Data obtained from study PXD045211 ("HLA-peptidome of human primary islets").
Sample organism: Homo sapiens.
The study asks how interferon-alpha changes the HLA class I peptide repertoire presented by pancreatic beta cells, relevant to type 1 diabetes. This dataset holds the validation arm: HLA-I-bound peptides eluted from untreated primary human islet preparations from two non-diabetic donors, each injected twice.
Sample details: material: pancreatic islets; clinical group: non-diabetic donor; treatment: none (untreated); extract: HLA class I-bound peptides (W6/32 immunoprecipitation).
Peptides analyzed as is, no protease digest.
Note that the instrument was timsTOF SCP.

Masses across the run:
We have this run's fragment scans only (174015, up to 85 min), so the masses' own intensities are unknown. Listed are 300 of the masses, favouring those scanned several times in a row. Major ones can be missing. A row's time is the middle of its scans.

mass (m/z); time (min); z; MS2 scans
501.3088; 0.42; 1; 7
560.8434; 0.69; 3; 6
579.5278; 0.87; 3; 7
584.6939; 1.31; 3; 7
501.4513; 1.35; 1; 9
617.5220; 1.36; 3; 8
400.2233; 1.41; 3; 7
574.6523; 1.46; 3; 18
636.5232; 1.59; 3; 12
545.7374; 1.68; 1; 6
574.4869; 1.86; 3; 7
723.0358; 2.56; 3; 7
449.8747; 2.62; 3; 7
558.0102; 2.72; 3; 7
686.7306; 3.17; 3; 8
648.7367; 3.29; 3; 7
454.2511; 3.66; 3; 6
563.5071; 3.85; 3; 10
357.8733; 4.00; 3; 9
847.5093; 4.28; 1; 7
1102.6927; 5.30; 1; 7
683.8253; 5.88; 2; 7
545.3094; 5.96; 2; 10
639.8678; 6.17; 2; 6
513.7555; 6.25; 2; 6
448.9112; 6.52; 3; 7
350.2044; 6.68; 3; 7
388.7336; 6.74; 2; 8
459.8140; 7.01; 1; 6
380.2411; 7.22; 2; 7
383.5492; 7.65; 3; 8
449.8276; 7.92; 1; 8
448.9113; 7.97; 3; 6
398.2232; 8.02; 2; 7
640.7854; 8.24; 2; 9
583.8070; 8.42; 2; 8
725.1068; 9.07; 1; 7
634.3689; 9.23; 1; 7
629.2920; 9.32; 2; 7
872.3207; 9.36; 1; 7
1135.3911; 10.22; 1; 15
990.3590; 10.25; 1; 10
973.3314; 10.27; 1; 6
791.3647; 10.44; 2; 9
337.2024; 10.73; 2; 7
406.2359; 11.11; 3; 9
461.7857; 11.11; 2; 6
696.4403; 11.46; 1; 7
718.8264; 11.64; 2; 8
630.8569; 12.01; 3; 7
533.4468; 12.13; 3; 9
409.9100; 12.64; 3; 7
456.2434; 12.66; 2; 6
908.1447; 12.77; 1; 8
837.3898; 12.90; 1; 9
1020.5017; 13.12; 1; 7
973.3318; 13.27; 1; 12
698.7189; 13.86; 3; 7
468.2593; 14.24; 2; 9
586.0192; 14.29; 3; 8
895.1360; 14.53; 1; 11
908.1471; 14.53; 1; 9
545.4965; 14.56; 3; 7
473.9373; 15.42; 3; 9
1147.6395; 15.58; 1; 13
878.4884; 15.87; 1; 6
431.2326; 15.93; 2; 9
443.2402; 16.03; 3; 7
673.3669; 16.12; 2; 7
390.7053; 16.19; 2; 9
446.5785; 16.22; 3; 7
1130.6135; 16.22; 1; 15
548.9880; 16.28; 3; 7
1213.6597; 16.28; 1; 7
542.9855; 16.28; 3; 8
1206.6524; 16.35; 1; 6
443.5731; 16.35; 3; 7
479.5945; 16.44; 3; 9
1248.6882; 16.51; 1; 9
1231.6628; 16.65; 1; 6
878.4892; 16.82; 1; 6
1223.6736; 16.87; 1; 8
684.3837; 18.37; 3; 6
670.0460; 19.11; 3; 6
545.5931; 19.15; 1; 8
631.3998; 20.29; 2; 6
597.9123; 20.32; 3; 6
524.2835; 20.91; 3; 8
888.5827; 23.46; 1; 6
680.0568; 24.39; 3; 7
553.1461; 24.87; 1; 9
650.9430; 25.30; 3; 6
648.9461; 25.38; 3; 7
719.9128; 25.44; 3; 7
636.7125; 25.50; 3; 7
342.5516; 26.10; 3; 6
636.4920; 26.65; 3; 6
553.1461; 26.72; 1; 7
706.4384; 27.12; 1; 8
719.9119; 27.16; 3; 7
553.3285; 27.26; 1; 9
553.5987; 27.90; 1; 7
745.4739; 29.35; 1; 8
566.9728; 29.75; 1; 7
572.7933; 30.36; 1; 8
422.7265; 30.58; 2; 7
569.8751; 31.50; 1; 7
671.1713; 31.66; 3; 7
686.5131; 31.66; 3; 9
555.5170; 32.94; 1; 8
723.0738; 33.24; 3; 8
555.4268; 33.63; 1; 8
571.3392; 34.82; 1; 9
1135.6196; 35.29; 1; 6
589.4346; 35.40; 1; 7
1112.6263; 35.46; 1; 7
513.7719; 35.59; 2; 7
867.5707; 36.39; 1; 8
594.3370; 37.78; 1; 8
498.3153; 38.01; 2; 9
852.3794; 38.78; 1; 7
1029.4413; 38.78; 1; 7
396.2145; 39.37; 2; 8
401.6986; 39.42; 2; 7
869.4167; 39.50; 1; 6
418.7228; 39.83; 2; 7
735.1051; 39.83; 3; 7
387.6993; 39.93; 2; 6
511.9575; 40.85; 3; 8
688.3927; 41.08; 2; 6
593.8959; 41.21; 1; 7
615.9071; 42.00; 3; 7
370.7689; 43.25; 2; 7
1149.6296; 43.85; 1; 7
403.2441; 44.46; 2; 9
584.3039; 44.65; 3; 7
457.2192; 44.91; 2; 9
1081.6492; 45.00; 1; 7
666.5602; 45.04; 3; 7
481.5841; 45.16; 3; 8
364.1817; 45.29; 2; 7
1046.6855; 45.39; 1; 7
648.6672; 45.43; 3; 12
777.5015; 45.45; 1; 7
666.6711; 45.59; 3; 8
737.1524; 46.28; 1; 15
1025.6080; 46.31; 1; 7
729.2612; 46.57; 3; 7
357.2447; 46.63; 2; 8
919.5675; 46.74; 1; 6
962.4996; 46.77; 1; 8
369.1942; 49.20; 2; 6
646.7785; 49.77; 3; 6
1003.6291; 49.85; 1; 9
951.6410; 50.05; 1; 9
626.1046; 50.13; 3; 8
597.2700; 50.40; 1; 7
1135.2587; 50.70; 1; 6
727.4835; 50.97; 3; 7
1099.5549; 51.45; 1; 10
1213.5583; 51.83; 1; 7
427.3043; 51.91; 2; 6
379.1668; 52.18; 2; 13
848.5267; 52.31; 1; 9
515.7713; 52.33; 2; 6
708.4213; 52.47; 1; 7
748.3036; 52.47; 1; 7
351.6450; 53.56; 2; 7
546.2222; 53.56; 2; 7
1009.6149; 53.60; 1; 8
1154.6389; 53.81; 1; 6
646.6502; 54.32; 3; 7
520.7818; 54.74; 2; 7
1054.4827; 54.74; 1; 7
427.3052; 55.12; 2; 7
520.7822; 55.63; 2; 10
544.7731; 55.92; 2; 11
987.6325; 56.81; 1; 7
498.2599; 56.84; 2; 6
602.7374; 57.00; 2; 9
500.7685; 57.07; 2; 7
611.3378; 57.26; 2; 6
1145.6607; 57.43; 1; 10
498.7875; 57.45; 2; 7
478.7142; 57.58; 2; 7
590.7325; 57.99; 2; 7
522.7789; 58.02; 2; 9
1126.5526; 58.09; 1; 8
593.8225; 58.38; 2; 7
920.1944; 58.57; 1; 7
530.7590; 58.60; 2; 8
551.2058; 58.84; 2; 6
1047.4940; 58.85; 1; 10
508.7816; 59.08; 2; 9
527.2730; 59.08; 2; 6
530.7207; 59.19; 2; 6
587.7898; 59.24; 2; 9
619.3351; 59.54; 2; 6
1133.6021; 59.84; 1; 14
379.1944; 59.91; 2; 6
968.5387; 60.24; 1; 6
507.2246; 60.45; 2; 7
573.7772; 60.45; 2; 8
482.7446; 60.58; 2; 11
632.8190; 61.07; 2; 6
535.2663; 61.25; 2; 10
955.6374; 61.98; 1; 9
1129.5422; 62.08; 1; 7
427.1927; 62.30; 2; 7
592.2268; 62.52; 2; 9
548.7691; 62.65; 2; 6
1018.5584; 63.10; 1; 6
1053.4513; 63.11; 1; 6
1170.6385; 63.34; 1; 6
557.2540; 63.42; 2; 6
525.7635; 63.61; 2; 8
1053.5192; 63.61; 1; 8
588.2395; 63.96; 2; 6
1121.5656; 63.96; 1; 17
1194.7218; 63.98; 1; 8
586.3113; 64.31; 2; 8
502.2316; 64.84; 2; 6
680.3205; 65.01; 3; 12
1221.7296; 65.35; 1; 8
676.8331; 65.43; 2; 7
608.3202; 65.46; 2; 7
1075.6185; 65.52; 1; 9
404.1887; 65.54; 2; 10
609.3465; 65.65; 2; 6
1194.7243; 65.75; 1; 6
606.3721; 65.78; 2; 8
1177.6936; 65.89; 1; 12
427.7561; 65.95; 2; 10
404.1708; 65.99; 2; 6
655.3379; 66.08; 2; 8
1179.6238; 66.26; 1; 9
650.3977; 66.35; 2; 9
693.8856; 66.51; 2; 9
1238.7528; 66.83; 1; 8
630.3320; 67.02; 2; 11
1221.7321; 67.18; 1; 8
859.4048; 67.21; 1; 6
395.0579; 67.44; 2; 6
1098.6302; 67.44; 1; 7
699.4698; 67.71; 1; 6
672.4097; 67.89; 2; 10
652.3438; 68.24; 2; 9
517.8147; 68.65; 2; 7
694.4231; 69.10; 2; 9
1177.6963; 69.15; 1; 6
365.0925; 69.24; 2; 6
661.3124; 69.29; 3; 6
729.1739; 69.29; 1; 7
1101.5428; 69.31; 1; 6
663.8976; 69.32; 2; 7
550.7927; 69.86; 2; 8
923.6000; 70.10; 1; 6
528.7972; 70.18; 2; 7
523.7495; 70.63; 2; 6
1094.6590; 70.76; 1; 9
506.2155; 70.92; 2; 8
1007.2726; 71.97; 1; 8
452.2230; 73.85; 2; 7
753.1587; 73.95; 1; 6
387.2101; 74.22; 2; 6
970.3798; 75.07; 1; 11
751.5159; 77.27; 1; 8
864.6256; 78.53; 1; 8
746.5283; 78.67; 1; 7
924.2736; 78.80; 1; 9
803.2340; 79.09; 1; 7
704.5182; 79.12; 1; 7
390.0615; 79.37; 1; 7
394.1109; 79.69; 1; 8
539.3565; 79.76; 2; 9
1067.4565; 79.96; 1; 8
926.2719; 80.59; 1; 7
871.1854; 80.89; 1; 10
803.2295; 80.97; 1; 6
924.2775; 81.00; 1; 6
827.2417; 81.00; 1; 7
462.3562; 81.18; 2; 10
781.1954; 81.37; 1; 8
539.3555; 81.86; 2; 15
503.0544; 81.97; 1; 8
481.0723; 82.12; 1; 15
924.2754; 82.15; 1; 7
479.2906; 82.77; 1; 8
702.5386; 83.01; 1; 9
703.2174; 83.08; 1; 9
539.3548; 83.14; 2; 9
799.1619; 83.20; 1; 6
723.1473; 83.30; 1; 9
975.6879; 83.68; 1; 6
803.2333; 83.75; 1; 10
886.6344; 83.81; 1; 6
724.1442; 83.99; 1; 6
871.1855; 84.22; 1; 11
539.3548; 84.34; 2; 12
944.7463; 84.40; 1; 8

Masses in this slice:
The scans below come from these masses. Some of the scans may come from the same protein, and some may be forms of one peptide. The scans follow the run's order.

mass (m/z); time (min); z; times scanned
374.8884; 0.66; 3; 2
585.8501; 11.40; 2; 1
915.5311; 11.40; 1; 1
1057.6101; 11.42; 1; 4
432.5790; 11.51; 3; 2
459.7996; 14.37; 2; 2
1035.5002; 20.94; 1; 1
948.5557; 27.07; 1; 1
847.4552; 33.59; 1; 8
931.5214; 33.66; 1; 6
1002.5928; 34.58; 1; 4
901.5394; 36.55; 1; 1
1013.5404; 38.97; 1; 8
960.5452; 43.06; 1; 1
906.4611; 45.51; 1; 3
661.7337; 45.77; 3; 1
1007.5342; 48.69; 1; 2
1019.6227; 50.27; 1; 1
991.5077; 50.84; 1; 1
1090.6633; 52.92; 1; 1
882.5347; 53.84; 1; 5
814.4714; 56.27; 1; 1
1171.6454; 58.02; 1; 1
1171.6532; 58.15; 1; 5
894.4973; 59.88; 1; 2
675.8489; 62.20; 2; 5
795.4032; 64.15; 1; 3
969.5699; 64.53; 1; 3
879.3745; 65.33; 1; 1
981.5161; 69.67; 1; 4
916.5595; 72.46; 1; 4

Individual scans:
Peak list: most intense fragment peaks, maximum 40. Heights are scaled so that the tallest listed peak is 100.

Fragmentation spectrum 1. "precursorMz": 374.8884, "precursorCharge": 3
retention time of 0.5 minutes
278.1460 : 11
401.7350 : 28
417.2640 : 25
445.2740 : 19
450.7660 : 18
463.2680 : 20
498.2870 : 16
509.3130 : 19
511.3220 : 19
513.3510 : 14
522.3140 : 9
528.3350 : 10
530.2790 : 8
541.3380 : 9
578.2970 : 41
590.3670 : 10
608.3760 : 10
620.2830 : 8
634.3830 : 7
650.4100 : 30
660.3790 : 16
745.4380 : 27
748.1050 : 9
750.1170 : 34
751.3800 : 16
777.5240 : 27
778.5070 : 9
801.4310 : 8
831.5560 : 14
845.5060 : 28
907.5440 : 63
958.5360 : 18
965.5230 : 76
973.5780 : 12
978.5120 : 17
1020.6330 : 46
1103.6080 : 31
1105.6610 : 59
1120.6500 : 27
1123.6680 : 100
Peak annotations: y2 278.1460; y4 463.2680; y5 578.2970; b3 417.2640; b5 660.3790; b7 845.5060; b4-NH3 528.3350; b8-H2O 958.5360
Proposed sequence: RLFKDGKMK
Confidence: 0.99

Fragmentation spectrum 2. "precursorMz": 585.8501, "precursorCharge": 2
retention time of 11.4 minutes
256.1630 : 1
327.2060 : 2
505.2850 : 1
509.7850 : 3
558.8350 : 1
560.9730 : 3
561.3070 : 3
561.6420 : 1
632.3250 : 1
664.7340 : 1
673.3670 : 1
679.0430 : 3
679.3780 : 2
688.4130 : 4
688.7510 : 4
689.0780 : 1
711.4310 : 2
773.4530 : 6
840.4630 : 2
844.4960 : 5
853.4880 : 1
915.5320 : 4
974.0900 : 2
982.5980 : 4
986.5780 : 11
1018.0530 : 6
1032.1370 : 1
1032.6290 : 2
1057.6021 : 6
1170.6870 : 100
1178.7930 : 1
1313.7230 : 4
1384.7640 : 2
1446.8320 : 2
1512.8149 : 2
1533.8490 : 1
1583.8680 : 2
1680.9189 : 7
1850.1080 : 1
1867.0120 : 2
Peak annotations: y7 773.4530; y8 844.4960; y9 915.5320; y10 986.5780; y11 1057.6021; b3 256.1630; b4 327.2060; b8 711.4310; b9 840.4630; precursor 1170.6870
Proposed sequence: LAAAAGKQELAK
Confidence: 0.99

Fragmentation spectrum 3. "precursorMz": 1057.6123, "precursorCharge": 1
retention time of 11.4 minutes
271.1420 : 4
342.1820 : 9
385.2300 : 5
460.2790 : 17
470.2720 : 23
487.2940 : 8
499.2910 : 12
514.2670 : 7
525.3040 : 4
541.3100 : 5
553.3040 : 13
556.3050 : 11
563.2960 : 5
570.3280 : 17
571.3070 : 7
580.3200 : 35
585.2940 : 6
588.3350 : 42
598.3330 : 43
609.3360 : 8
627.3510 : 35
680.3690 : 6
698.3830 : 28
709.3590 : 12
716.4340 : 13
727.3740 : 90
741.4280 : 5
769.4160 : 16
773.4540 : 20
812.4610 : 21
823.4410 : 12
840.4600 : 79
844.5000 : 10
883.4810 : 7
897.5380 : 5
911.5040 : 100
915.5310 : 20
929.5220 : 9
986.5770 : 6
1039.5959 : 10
Relative to scan 2, this peptide measures about 113.08 Da lighter. Recurring here: that scan's y7, y8, y9 and y10. Moved by the same mass: that scan's b9 to 727.3740 (b8 here).
Peak annotations: y4 460.2790; y5 588.3350; y6 716.4340; y7 773.4540; y8 844.5000; y9 915.5310; y10 986.5770; b5 342.1820; b6 470.2720; b7 598.3330; b8 727.3740; b9 840.4600; b10 911.5040; y5-H2O 570.3280; y5-NH3 571.3070; y9-H2O 897.5380; b7-H2O 580.3200; b8-H2O 709.3590; b9-NH3 823.4410; a9 812.4610; precursor-H2O 1039.5959; int. AAAG 271.1420; int. KQEL 499.2910
Proposed sequence: AAAAGKQELAK
Confidence: 0.99

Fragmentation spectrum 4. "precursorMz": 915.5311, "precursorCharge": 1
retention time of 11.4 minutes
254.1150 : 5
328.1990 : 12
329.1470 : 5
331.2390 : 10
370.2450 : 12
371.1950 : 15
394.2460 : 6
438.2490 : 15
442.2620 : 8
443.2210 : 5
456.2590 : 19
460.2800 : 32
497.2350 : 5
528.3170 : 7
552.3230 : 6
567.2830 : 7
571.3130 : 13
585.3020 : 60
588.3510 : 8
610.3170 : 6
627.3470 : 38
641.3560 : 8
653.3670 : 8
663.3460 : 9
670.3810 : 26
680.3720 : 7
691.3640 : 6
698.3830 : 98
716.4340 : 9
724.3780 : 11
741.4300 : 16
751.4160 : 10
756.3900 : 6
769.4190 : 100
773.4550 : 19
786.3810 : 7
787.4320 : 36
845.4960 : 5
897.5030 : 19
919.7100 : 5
Against scan 3, this peptide measures about 142.08 Da lighter. The peaks in common include that scan's y4, y6 and y7. Moved by the same mass: scan 3's b6 to 328.1990 (b4 here), b7 to 456.2590 (b5 here), b8 to 585.3020 (b6 here), b9 to 698.3830 (b7 here), b10 to 769.4190 (b8 here).
Peak annotations: y3 331.2390; y4 460.2800; y6 716.4340; y7 773.4550; b4 328.1990; b5 456.2590; b6 585.3020; b7 698.3830; b8 769.4190; y4-H2O 442.2620; y5-NH3 571.3130; b5-H2O 438.2490; b6-H2O 567.2830; b7-H2O 680.3720; b8-H2O 751.4160; a8 741.4300; int. QEL 371.1950; int. GKQE 443.2210
Proposed sequence: AAGKQELAK
Confidence: 0.99

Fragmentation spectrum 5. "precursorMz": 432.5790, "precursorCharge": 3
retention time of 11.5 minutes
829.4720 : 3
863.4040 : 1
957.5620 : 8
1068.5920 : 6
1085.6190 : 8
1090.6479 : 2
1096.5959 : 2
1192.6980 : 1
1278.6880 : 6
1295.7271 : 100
Peak annotations: y7 829.4720; y8 957.5620; y9 1085.6190; y9-NH3 1068.5920; precursor 1295.7271
Proposed sequence: [Gln->pyro-Glu]-QVQKQRARELG
Confidence: 0.90

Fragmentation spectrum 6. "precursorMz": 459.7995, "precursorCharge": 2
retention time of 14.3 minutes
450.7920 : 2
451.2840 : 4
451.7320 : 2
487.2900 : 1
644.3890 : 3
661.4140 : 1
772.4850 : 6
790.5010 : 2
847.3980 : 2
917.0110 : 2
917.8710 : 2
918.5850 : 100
Peak annotations: b6 644.3890; b7 772.4850; precursor-H2O 2+ 450.7920; precursor-NH3 2+ 451.2840; precursor 918.5850
Proposed sequence: RLFIGGKK
Confidence: 0.90

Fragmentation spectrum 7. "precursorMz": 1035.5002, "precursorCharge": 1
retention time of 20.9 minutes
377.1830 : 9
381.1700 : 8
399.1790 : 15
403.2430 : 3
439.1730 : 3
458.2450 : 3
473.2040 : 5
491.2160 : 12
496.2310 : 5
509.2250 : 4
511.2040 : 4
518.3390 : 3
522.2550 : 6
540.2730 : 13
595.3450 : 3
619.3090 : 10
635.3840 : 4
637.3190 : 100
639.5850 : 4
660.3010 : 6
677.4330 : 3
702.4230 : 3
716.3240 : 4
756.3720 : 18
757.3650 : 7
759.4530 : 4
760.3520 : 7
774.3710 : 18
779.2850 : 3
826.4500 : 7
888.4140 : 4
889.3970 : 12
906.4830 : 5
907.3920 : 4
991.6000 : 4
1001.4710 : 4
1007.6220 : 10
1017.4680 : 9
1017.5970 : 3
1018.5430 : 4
Peak annotations: y4 540.2730; y5 637.3190; y6 774.3710; y7 888.4140; b3 399.1790; b4 496.2310; b6 760.3520; b7 889.3970; y4-H2O 522.2550; y5-H2O 619.3090; y6-H2O 756.3720; y6-NH3 757.3650; precursor-H2O 1017.4680; int. PYTE 491.2160
Proposed sequence: FNHPYTEK
Confidence: 0.99

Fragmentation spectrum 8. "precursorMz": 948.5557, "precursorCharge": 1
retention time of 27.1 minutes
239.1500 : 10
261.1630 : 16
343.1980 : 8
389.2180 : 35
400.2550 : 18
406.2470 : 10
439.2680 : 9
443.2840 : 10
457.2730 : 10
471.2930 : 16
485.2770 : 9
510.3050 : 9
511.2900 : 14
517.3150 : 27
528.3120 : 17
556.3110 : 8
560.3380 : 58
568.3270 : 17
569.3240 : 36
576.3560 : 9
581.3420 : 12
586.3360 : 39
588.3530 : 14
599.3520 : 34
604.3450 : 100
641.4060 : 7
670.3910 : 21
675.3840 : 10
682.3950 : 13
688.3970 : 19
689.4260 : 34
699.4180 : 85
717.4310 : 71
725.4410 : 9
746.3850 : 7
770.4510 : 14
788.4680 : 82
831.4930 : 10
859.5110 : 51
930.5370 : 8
Peak annotations: y6 560.3380; y7 688.3970; b2 261.1630; b3 389.2180; b4 517.3150; b5 604.3450; b6 717.4310; b7 788.4680; b8 859.5110; y7-H2O 670.3910; b5-H2O 586.3360; b6-H2O 699.4180; b7-H2O 770.4510; a5 576.3560; a6 689.4260; precursor-H2O 930.5370; int. SLAA 343.1980; int. KSLA 400.2550; int. LQKS 457.2730
Proposed sequence: FLQKSLAAA
Confidence: 0.99

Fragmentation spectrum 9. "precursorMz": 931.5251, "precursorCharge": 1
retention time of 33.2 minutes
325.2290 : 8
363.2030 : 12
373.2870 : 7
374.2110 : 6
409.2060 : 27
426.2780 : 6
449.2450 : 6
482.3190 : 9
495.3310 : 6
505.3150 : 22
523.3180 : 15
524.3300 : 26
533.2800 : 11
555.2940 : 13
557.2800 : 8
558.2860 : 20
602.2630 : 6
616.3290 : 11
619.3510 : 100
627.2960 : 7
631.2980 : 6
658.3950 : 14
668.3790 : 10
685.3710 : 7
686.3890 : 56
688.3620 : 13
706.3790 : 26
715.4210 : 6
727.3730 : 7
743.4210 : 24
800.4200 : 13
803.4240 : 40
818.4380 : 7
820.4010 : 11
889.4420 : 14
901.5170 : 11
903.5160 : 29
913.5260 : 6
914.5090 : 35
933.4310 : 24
Peak annotations: y4 409.2060; y6 619.3510; y7 706.3790; y8 803.4240; b5 523.3180; b6 686.3890; b7 743.4210; b8 800.4200; y7-H2O 688.3620; b5-H2O 505.3150; b6-H2O 668.3790; a5 495.3310; a6 658.3950; a7 715.4210; precursor-H2O 913.5260; precursor-NH3 914.5090; int. PIY 374.2110; int. PSPIY 558.2860
Proposed sequence: KPSPIYGGL
Confidence: 0.99

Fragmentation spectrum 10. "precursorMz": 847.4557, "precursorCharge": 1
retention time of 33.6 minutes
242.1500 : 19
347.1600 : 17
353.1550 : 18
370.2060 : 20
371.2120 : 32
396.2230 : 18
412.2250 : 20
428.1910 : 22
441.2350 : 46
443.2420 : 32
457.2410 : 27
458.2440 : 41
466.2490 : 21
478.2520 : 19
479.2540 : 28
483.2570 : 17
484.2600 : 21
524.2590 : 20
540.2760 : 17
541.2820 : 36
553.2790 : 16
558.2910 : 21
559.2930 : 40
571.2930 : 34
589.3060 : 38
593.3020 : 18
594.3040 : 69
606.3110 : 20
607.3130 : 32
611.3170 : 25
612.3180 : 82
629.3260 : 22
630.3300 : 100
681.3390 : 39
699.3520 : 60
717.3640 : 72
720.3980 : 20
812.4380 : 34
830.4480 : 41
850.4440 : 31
Peak annotations: y5 478.2520; y6 606.3110; b3 242.1500; b4 370.2060; b5 457.2410; b6 558.2910; b7 629.3260; b6-H2O 540.2760; b7-H2O 611.3170; int. STAS 347.1600
Proposed sequence: GALQSTASL
Confidence: 0.99

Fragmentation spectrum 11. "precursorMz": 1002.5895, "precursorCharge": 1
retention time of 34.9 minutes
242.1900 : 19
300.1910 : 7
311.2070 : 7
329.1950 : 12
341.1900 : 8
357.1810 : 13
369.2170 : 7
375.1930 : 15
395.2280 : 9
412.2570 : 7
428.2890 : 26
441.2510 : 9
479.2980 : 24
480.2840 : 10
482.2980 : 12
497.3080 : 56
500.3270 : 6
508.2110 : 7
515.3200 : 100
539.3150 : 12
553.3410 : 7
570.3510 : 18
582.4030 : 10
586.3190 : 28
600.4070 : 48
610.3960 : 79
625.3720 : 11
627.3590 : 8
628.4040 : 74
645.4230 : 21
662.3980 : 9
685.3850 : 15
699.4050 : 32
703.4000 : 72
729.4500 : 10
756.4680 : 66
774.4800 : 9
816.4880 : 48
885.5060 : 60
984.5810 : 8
Peak annotations: y3 375.1930; y6 703.4000; y7 816.4880; b3 300.1910; b4 428.2890; b5 515.3200; b6 628.4040; b7 756.4680; b8 885.5060; y3-H2O 357.1810; y6-H2O 685.3850; b5-H2O 497.3080; b6-H2O 610.3960; a6 600.4070; precursor-H2O 984.5810; int. LK 242.1900
Proposed sequence: SVLKSIQEV
Confidence: 0.99

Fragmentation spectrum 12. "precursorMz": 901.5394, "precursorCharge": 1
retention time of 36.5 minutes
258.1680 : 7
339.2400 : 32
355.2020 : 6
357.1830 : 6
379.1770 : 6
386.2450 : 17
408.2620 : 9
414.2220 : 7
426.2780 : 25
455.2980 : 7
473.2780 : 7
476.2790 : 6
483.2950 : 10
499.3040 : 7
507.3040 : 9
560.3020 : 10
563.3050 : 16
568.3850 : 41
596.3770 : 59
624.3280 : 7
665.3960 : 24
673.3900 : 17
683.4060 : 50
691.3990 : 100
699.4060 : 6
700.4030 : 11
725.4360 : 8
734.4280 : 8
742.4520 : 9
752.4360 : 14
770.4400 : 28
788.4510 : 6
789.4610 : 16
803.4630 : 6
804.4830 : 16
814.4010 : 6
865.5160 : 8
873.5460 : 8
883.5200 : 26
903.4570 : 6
Peak annotations: y5 476.2790; y6 563.3050; y7 691.3990; y8 804.4830; b3 339.2400; b4 426.2780; b5 483.2950; b6 596.3770; b7 683.4060; b8 770.4400; y7-H2O 673.3900; b4-H2O 408.2620; b7-H2O 665.3960; b8-H2O 752.4360; a5 455.2980; a6 568.3850; a8 742.4520; precursor-H2O 883.5200; int. LKSG 386.2450
Proposed sequence: PLKSGLSSL
Confidence: 0.99

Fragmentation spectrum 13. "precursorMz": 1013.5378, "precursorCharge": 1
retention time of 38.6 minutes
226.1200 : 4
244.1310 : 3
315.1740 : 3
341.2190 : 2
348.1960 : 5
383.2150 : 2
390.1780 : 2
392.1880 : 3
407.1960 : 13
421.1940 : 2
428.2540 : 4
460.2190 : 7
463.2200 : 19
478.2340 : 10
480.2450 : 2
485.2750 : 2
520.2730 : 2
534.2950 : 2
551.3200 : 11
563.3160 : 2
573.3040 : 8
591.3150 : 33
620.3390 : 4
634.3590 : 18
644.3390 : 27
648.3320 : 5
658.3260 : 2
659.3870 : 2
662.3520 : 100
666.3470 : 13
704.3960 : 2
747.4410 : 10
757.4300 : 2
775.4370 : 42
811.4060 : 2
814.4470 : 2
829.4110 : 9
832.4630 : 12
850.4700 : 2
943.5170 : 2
Peak annotations: y5 551.3200; y6 666.3470; y7 829.4110; b3 348.1960; b4 463.2200; b5 591.3150; b6 662.3520; b7 775.4370; b8 832.4630; y5-NH3 534.2950; y6-H2O 648.3320; y7-H2O 811.4060; b5-H2O 573.3040; b6-H2O 644.3390; b7-H2O 757.4300; b8-H2O 814.4470; a5 563.3160; a6 634.3590; a7 747.4410; int. DK 244.1310; int. LYD 392.1880; int. YDK 407.1960; int. DKAL 428.2540; int. YDKA 478.2340; int. LYDK 520.2730
Proposed sequence: ALYDKALGY
Confidence: 0.99

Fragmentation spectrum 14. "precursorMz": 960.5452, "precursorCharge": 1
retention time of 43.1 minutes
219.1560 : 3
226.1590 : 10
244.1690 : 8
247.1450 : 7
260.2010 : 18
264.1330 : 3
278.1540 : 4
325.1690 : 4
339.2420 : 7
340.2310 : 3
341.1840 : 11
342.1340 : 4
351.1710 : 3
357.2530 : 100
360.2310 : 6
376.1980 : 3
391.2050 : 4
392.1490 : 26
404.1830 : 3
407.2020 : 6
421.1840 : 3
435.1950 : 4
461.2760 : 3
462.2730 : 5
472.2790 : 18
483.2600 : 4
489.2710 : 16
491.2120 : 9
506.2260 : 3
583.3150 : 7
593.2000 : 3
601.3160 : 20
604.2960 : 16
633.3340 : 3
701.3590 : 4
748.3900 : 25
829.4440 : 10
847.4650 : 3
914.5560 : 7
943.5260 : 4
Peak annotations: y2 260.2010; y3 357.2530; y4 472.2790; y5 601.3160; y6 748.3900; y7 847.4650; b3 360.2310; b4 489.2710; b5 604.2960; b6 701.3590; b7 829.4440; y3-H2O 339.2420; y5-H2O 583.3150; a4 461.2760; precursor-NH3 943.5260; int. PK 226.1590; int. VF 247.1450; int. DPK 341.1840; int. EDP 342.1340; int. FED 392.1490; int. VFED 491.2120
Proposed sequence: IVFEDPKI
Confidence: 0.99

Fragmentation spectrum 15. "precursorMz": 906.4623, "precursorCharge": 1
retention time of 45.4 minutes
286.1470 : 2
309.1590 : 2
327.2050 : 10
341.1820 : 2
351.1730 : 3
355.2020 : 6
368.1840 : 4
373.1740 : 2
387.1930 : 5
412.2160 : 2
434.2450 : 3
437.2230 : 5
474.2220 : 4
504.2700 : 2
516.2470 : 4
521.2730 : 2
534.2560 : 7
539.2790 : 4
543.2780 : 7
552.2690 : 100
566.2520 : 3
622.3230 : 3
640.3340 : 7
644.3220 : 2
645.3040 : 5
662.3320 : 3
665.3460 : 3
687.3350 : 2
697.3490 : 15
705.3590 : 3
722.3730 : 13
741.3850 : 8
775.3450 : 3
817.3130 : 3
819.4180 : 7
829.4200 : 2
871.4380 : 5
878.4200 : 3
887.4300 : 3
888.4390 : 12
Peak annotations: y3 368.1840; y5 552.2690; y6 665.3460; y7 722.3730; y8 819.4180; b4 355.2020; b6 539.2790; b7 640.3340; b8 741.3850; y5-H2O 534.2560; b5-H2O 434.2450; b6-H2O 521.2730; b7-H2O 622.3230; a4 327.2050; precursor-H2O 888.4390; int. PSTT 387.1930
Proposed sequence: SPGLPSTTF
Confidence: 0.99

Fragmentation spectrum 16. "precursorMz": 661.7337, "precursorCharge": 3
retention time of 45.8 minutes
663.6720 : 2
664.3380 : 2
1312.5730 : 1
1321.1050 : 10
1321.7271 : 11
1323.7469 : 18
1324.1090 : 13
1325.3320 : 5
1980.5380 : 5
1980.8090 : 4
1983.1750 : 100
Peak annotations: no assignments
Proposed sequence: no peptide assigned

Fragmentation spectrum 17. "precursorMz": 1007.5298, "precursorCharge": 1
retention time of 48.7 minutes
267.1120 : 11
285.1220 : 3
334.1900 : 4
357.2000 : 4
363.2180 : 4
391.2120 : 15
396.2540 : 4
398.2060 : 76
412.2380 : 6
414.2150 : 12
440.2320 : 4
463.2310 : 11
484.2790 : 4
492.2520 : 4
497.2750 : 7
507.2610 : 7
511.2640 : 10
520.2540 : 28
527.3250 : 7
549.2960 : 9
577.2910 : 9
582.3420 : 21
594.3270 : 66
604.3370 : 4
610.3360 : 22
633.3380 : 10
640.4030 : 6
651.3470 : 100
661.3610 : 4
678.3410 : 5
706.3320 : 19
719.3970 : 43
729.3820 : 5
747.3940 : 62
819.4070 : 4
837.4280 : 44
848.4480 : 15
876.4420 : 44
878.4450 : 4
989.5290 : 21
Peak annotations: y3 398.2060; y4 497.2750; y5 594.3270; y6 651.3470; y7 837.4280; b3 357.2000; b4 414.2150; b5 511.2640; b6 610.3360; b7 747.3940; b8 876.4420; y6-H2O 633.3380; y7-H2O 819.4070; b7-H2O 729.3820; a6 582.3420; a7 719.3970; a8 848.4480; precursor-H2O 989.5290; int. HE 267.1120; int. PVH 334.1900; int. GPVH 391.2120; int. WGPV 440.2320; int. PVHE 463.2310
Proposed sequence: GLWGPVHEL
Confidence: 0.99

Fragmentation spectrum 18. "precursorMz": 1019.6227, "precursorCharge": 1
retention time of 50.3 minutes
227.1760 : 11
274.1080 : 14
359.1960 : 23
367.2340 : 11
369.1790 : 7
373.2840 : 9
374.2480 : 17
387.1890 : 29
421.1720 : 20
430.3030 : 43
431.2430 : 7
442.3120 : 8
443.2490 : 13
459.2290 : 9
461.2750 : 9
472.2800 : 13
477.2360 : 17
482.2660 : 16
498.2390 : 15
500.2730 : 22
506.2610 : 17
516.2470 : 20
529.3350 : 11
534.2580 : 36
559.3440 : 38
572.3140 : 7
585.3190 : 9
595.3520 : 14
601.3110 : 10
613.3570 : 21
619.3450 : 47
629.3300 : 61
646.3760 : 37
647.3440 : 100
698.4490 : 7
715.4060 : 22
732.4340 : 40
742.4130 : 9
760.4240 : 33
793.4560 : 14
Peak annotations: y3 373.2840; y4 430.3030; y5 559.3440; y6 646.3760; y7 793.4560; b2 227.1760; b3 374.2480; b4 461.2750; b6 647.3440; b7 760.4240; b5-H2O 572.3140; b6-H2O 629.3300; b7-H2O 742.4130; a6 619.3450; a7 732.4340; int. SEG 274.1080; int. SEGL 387.1890; int. FSEG 421.1720; int. LFSE 477.2360
Proposed sequence: ILFSEGLIK
Confidence: 0.80
Close rivals: LFLSEGLKL (0.15)
The fragments do not clearly separate these candidates.

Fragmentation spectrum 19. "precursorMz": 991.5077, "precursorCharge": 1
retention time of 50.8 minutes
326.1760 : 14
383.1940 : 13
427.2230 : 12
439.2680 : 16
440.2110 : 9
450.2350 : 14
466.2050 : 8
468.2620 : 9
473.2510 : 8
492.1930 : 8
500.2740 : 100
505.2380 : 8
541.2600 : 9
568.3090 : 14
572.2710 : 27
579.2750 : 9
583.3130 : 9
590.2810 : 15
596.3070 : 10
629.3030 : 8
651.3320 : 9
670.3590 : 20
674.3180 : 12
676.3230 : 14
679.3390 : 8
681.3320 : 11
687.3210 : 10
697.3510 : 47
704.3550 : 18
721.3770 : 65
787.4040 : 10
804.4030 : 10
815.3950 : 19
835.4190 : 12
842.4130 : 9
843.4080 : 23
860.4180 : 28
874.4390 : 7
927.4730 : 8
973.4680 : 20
Peak annotations: y6 721.3770; y7 835.4190; b6 596.3070; b7 697.3510; b8 860.4180; b5-NH3 450.2350; b6-NH3 579.2750; b7-H2O 679.3390; a6 568.3090; int. PVE 326.1760; int. PVET 427.2230; int. NPVE 440.2110; int. PVETY 590.2810
Proposed sequence: GVNPVETYI
Confidence: 0.95

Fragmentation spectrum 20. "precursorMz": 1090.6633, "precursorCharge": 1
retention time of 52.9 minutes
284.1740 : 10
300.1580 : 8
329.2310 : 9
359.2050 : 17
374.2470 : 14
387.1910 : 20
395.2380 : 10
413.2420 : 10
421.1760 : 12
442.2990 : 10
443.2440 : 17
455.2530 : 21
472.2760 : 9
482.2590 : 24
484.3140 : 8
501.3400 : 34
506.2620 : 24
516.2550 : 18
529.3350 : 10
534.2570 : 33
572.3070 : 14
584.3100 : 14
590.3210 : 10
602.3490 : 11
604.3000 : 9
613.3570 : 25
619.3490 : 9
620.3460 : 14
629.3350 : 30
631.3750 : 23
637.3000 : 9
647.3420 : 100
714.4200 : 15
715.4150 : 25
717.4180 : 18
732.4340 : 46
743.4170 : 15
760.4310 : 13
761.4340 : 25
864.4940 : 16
Peak annotations: y5 501.3400; y7 717.4180; y8 864.4940; b3 374.2470; b5 590.3210; b6 647.3420; b7 760.4310; y5-NH3 484.3140; y6-NH3 613.3570; b5-H2O 572.3070; b6-H2O 629.3350; a6 619.3490; a7 732.4340; int. EGL 300.1580; int. SEGL 387.1910; int. EGLI 413.2420; int. FSEG 421.1760
Proposed sequence: ILFSEGLIKA
Confidence: 0.99

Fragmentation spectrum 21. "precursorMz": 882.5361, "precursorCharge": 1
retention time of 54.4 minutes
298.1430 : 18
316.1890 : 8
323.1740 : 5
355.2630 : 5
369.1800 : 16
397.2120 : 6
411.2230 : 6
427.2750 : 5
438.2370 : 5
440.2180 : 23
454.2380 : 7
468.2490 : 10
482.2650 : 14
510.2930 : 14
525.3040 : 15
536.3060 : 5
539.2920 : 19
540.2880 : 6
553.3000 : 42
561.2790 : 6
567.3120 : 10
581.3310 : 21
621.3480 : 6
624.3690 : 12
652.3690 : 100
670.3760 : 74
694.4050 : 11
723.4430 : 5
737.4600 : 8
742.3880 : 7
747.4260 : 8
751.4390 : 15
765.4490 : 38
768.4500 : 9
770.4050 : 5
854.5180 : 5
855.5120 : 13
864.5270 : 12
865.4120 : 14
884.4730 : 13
Peak annotations: y7 670.3760; b5 510.2930; b6 581.3310; b7 652.3690; b8 765.4490; a7 624.3690; a8 737.4600; precursor-H2O 864.5270; int. PEA 298.1430; int. PEAA 369.1800; int. LPEA 411.2230; int. PEAAA 440.2180; int. PEAAAL 553.3000
Proposed sequence: VLPEAAALV
Confidence: 0.99

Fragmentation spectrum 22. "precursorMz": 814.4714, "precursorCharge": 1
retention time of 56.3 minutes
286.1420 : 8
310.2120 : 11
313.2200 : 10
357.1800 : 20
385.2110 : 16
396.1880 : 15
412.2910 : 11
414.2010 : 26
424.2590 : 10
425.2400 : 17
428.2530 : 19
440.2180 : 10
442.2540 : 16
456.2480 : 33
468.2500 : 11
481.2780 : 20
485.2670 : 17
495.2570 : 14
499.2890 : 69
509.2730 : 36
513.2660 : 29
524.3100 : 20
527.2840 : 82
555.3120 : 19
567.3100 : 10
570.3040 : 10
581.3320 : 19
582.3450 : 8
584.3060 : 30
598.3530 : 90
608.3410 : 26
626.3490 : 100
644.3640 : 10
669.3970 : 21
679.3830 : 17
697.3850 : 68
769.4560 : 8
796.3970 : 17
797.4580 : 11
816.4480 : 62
Peak annotations: y7 644.3640; b4 357.1800; b5 414.2010; b6 527.2840; b7 626.3490; b8 697.3850; y6-H2O 555.3120; b5-H2O 396.1880; b6-H2O 509.2730; b7-H2O 608.3410; b8-H2O 679.3830; a6 499.2890; a7 598.3530; a8 669.3970; precursor-NH3 797.4580; int. DGL 286.1420; int. DGLV 385.2110
Proposed sequence: GLADGLVAV
Confidence: 0.95

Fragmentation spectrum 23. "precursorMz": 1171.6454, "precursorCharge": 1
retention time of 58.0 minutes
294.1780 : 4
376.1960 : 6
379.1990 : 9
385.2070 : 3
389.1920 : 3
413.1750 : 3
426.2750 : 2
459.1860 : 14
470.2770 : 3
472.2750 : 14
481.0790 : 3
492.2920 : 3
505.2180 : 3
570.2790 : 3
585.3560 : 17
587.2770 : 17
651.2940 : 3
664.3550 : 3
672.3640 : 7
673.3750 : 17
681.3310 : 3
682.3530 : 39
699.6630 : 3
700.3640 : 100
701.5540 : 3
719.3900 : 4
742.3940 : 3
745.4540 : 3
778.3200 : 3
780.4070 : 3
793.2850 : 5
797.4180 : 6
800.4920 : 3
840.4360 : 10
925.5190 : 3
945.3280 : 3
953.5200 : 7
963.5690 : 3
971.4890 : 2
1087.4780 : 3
Peak annotations: y5 472.2750; y6 585.3560; y8 800.4920; y9 963.5690; b4 459.1860; b5 587.2770; b6 700.3640; b7 797.4180; b9 953.5200; b6-H2O 682.3530; b7-NH3 780.4070; a6 672.3640; a9 925.5190; int. YSK 379.1990; int. SKLP 426.2750
Proposed sequence: [Gln->pyro-Glu]-QPYSKLPGVSL
Confidence: 0.99

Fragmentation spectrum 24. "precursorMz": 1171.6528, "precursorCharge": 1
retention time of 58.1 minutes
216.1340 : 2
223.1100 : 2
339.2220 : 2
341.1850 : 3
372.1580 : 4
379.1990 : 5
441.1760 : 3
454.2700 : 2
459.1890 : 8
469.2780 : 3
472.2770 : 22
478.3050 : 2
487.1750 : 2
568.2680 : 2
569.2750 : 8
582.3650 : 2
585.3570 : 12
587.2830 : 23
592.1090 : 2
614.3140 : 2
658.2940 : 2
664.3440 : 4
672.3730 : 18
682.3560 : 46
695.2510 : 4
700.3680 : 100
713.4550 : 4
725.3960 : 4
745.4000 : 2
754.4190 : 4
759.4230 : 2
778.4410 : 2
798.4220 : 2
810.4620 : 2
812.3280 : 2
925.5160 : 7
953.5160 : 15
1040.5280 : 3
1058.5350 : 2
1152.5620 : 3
The same precursor as scan 23 and at about the same time. The peaks in common include scan 23's b4, b5, b6, b9, y5 and y6.
Peak annotations: y5 472.2770; y6 585.3570; y7 713.4550; b3 372.1580; b4 459.1890; b5 587.2830; b6 700.3680; b9 953.5160; b10 1040.5280; y5-H2O 454.2700; b5-H2O 569.2750; b6-H2O 682.3560; a6 672.3730; a9 925.5160; int. SK 216.1340; int. PGVS 341.1850; int. YSK 379.1990
Proposed sequence: [Gln->pyro-Glu]-QPYSKLPGVSL
Confidence: 0.99

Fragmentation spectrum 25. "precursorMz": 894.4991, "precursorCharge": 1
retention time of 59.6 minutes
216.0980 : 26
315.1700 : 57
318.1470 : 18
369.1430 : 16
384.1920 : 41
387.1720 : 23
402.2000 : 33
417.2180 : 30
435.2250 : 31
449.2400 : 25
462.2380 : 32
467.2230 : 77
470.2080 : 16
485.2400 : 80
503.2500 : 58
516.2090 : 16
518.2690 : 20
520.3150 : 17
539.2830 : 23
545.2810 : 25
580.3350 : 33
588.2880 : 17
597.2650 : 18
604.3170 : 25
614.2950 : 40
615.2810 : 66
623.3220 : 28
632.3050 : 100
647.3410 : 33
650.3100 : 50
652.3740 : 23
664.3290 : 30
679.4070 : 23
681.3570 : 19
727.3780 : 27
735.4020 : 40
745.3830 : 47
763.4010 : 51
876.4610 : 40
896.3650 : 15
Peak annotations: y5 580.3350; y6 679.4070; b2 216.0980; b3 315.1700; b4 402.2000; b5 503.2500; b6 650.3100; b7 763.4010; b4-H2O 384.1920; b5-H2O 485.2400; b6-H2O 632.3050; b7-H2O 745.3830; a7 735.4020; int. VSTF 435.2250; int. STFL 449.2400
Proposed sequence: SQVSTFLI
Confidence: 0.99

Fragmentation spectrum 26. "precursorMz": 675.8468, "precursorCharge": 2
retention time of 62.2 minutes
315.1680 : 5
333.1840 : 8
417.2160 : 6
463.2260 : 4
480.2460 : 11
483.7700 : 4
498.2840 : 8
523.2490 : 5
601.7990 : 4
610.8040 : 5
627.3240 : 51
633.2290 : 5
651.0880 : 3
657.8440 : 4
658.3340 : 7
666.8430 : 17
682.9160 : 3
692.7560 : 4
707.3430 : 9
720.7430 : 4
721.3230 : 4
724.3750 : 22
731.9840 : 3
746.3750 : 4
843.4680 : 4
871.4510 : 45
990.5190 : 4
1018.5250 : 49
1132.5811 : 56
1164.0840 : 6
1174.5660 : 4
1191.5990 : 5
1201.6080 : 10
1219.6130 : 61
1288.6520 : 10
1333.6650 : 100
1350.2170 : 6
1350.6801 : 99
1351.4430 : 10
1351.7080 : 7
Peak annotations: y3 333.1840; y4 480.2460; b4 498.2840; b5 627.3240; b6 724.3750; b7 871.4510; b8 1018.5250; b9 1132.5811; b10 1219.6130; y3-H2O 315.1680; y4-NH3 463.2260; b6-NH3 707.3430; b10-H2O 1201.6080; b10-NH3 2+ 601.7990; a7 843.4680; a8 990.5190; a10 1191.5990; precursor-H2O 2+ 666.8430; precursor 1350.6801
Proposed sequence: RPPFEPFFNSL
Confidence: 0.99

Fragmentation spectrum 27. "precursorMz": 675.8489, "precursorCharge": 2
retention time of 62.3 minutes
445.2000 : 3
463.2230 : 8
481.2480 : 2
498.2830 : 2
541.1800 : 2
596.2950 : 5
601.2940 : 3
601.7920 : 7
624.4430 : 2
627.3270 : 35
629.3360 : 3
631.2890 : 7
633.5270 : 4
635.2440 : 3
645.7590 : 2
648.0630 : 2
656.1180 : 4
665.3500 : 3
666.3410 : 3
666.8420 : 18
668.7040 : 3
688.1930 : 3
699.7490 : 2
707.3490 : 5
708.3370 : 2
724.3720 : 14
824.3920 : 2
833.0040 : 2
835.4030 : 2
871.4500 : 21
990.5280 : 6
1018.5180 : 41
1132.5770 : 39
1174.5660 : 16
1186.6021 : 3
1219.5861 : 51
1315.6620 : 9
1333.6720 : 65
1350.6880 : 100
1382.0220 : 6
Same precursor as scan 26 and at about the same time. The peaks in common include scan 26's b4, b5, b6, b7, b8 and b10.
Peak annotations: b4 498.2830; b5 627.3270; b6 724.3720; b7 871.4500; b8 1018.5180; b10 1219.5861; y4-NH3 463.2230; y7-H2O 835.4030; b6-NH3 707.3490; b10-H2O 2+ 601.2940; b10-NH3 2+ 601.7920; a8 990.5280; precursor-H2O 2+ 666.8420; precursor 1350.6880
Proposed sequence: RPPFEPFFNSL
Confidence: 0.99

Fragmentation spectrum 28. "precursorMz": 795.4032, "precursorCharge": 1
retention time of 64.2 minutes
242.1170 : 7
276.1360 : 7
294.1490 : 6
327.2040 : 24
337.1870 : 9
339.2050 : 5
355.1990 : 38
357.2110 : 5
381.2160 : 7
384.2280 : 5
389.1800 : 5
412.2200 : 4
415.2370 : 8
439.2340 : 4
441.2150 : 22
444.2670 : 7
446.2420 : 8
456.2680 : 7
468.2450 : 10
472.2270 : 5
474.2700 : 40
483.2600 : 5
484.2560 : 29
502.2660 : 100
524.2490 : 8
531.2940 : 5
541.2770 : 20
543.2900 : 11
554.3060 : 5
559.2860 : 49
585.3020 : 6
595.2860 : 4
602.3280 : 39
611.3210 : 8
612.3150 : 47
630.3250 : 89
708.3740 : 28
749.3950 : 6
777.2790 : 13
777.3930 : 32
Peak annotations: y3 294.1490; y4 441.2150; y5 554.3060; y6 611.3210; y7 708.3740; b3 242.1170; b4 355.1990; b5 502.2660; b6 559.2860; b7 630.3250; y3-H2O 276.1360; b4-H2O 337.1870; b5-H2O 484.2560; b6-H2O 541.2770; b7-H2O 612.3150; a4 327.2040; a5 474.2700; a6 531.2940; a7 602.3280; precursor-H2O 777.3930; int. PGLF 415.2370; int. PGLFGA 543.2900
Proposed sequence: SPGLFGAF
Confidence: 0.95

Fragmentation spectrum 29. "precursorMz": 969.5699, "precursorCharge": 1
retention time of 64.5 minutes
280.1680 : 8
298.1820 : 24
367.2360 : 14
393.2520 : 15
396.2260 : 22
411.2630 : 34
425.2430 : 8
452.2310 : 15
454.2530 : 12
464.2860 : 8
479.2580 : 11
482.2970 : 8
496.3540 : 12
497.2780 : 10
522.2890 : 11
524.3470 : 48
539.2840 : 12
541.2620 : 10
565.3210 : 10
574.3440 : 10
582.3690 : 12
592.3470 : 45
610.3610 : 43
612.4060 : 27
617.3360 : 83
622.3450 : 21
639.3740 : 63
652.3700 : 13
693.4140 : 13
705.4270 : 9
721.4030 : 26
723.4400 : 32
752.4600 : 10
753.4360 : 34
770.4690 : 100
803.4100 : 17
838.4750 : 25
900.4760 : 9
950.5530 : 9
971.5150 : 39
Peak annotations: y5 574.3440; y7 770.4690; b4 396.2260; b5 497.2780; b6 610.3610; b7 723.4400; b8 838.4750; y7-H2O 752.4600; b5-H2O 479.2580; b6-H2O 592.3470; b7-H2O 705.4270; a6 582.3690; int. PVT-H2O 280.1680; int. PVT 298.1820; int. PVTL 411.2630; int. PVTLL 524.3470; int. PVTLLD 639.3740
Proposed sequence: AQPVTLLDI
Confidence: 0.98

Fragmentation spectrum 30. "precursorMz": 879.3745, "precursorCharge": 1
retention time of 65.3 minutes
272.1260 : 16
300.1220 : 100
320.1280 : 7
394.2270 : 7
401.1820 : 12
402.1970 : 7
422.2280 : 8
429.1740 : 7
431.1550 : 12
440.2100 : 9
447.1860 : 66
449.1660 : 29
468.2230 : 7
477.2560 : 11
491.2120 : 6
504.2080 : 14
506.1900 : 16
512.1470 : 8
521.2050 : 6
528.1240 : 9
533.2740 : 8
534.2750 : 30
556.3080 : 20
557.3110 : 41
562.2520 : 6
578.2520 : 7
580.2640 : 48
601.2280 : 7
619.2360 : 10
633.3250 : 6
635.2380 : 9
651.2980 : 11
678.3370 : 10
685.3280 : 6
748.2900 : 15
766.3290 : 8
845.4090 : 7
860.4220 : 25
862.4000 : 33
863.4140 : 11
Peak annotations: y5 580.2640; y6 651.2980; y7 766.3290; b3 300.1220; b4 447.1860; b5 504.2080; b6 619.2360; b7 748.2900; y5-H2O 562.2520; b4-H2O 429.1740; b6-H2O 601.2280; a3 272.1260; int. FGD 320.1280; int. FGDE 449.1660
Proposed sequence: [Acetyl]-ADAFGDEL
Confidence: 0.99

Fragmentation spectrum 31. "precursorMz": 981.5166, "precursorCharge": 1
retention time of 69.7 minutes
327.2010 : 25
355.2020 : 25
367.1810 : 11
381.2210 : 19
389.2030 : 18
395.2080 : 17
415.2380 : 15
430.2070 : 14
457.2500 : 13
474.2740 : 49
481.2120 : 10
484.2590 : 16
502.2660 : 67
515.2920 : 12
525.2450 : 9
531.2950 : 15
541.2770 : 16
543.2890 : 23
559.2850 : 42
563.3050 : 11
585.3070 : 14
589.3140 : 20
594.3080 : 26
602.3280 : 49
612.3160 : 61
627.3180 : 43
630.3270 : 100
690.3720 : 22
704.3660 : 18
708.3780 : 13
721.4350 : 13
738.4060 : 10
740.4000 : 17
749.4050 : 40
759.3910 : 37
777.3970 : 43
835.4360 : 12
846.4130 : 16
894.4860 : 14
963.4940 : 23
Compared with scan 28, this peptide measures about 186.11 Da heavier. Recurring here: scan 28's b4, b5, b6 and b7. Shifted by that mass: scan 28's y4 to 627.3180 (y6 here), y7 to 894.4860 (y9 here).
Peak annotations: y6 627.3180; y7 740.4000; y9 894.4860; b4 355.2020; b5 502.2660; b6 559.2850; b7 630.3270; b8 777.3970; b5-H2O 484.2590; b6-H2O 541.2770; b7-H2O 612.3160; b8-H2O 759.3910; b9-H2O 846.4130; a4 327.2010; a5 474.2740; a6 531.2950; a7 602.3280; a8 749.4050; precursor-H2O 963.4940; int. PGLF 415.2380; int. PGLFGA 543.2890
Proposed sequence: SPGLFGAFSV
Confidence: 0.99

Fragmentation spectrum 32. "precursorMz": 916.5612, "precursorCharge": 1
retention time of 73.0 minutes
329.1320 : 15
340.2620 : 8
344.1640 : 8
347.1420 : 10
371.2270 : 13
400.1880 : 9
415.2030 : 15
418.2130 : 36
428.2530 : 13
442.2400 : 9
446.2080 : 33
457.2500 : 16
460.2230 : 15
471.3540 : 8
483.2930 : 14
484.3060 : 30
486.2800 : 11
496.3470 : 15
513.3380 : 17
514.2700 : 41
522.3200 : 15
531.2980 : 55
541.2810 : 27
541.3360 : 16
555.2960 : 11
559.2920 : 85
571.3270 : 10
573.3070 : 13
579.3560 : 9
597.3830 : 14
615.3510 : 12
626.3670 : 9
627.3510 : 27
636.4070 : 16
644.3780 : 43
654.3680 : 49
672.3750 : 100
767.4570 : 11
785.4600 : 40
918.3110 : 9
Peak annotations: y4 471.3540; b4 347.1420; b5 446.2080; b6 559.2920; b7 672.3750; b8 785.4600; y3-H2O 340.2620; b4-H2O 329.1320; b6-H2O 541.2810; b7-H2O 654.3680; b8-H2O 767.4570; a5 418.2130; a6 531.2980; a7 644.3780; int. TGVL 371.2270
Proposed sequence: GMTGVLLLL
Confidence: 0.65
Close rivals: AGM[Oxidation]AVLIIL (0.30)
The fragments do not clearly separate these candidates.

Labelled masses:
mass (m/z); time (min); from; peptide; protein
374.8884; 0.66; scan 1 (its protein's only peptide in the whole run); RLFKDGKMK; PTGS2 (rests on one peptide)
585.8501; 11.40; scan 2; LAAAAGKQELAK; SST
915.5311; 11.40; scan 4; AAGKQELAK; SST
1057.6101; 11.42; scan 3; AAAAGKQELAK; SST
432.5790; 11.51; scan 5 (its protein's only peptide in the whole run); [Gln->pyro-Glu]-QVQKQRARELG; CAPN1 (rests on one peptide)
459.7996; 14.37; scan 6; RLFIGGKK; UGCG
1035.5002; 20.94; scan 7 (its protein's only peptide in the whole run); FNHPYTEK; KLHDC2 (rests on one peptide)
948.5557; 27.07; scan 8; FLQKSLAAA; SST
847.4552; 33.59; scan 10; GALQSTASL; CD24
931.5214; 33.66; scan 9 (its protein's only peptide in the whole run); KPSPIYGGL; MT-ND6 (rests on one peptide)
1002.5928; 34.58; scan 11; SVLKSIQEV; MTREX
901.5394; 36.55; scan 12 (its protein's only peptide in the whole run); PLKSGLSSL; CEP43 (rests on one peptide)
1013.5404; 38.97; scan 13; ALYDKALGY; TTC22
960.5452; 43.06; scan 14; IVFEDPKI; EPRS1
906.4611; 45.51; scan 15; SPGLPSTTF; RPRD2
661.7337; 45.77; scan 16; unlabelled; -
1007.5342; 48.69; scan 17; GLWGPVHEL; TCAF1
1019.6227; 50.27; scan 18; ILFSEGLIK (uncertain); MTREX, if the peptide is right
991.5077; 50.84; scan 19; GVNPVETYI; CRYZ
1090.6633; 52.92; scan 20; ILFSEGLIKA; MTREX
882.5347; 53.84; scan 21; VLPEAAALV; RPRD2
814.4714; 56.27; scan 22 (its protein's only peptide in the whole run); GLADGLVAV; LRRK1 (rests on one peptide)
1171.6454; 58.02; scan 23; [Gln->pyro-Glu]-QPYSKLPGVSL; UGCG
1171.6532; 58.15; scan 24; [Gln->pyro-Glu]-QPYSKLPGVSL; UGCG
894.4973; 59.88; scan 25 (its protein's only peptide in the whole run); SQVSTFLI; SPPL3 (rests on one peptide)
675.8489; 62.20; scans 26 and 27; RPPFEPFFNSL; DUOX2 (or a close relative)
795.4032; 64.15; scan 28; SPGLFGAF; RPRD2
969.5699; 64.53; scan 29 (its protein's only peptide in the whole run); AQPVTLLDI; TCOF1 (rests on one peptide)
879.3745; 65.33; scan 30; [Acetyl]-ADAFGDEL; MTREX
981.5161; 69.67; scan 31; SPGLFGAFSV; RPRD2
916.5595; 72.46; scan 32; GMTGVLLLL (uncertain); DUOX2, if the peptide is right

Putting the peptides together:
- Scans 2, 3, 4 and 8: 4 peptides of Somatostatin (SST, P61278). These scans cover residues 34-50 of its 116 residues.
- Scans 6, 23 and 24: 2 peptides of Ceramide glucosyltransferase (UGCG, Q16739). These scans cover residues 45-55 and 111-118 of its 394 residues.
- Scans 11, 20 and 30: 3 peptides of Exosome RNA helicase MTR4 (MTREX, P42285). These scans cover residues 2-9, 469-478 and 758-766 of its 1042 residues. Scan 18 may belong here too.
- Scans 15, 21, 28 and 31: 4 peptides of Regulation of nuclear pre-mRNA domain-containing protein 2 (RPRD2, Q5VT52). These scans cover residues 103-111, 614-622 and 909-918 of its 1461 residues.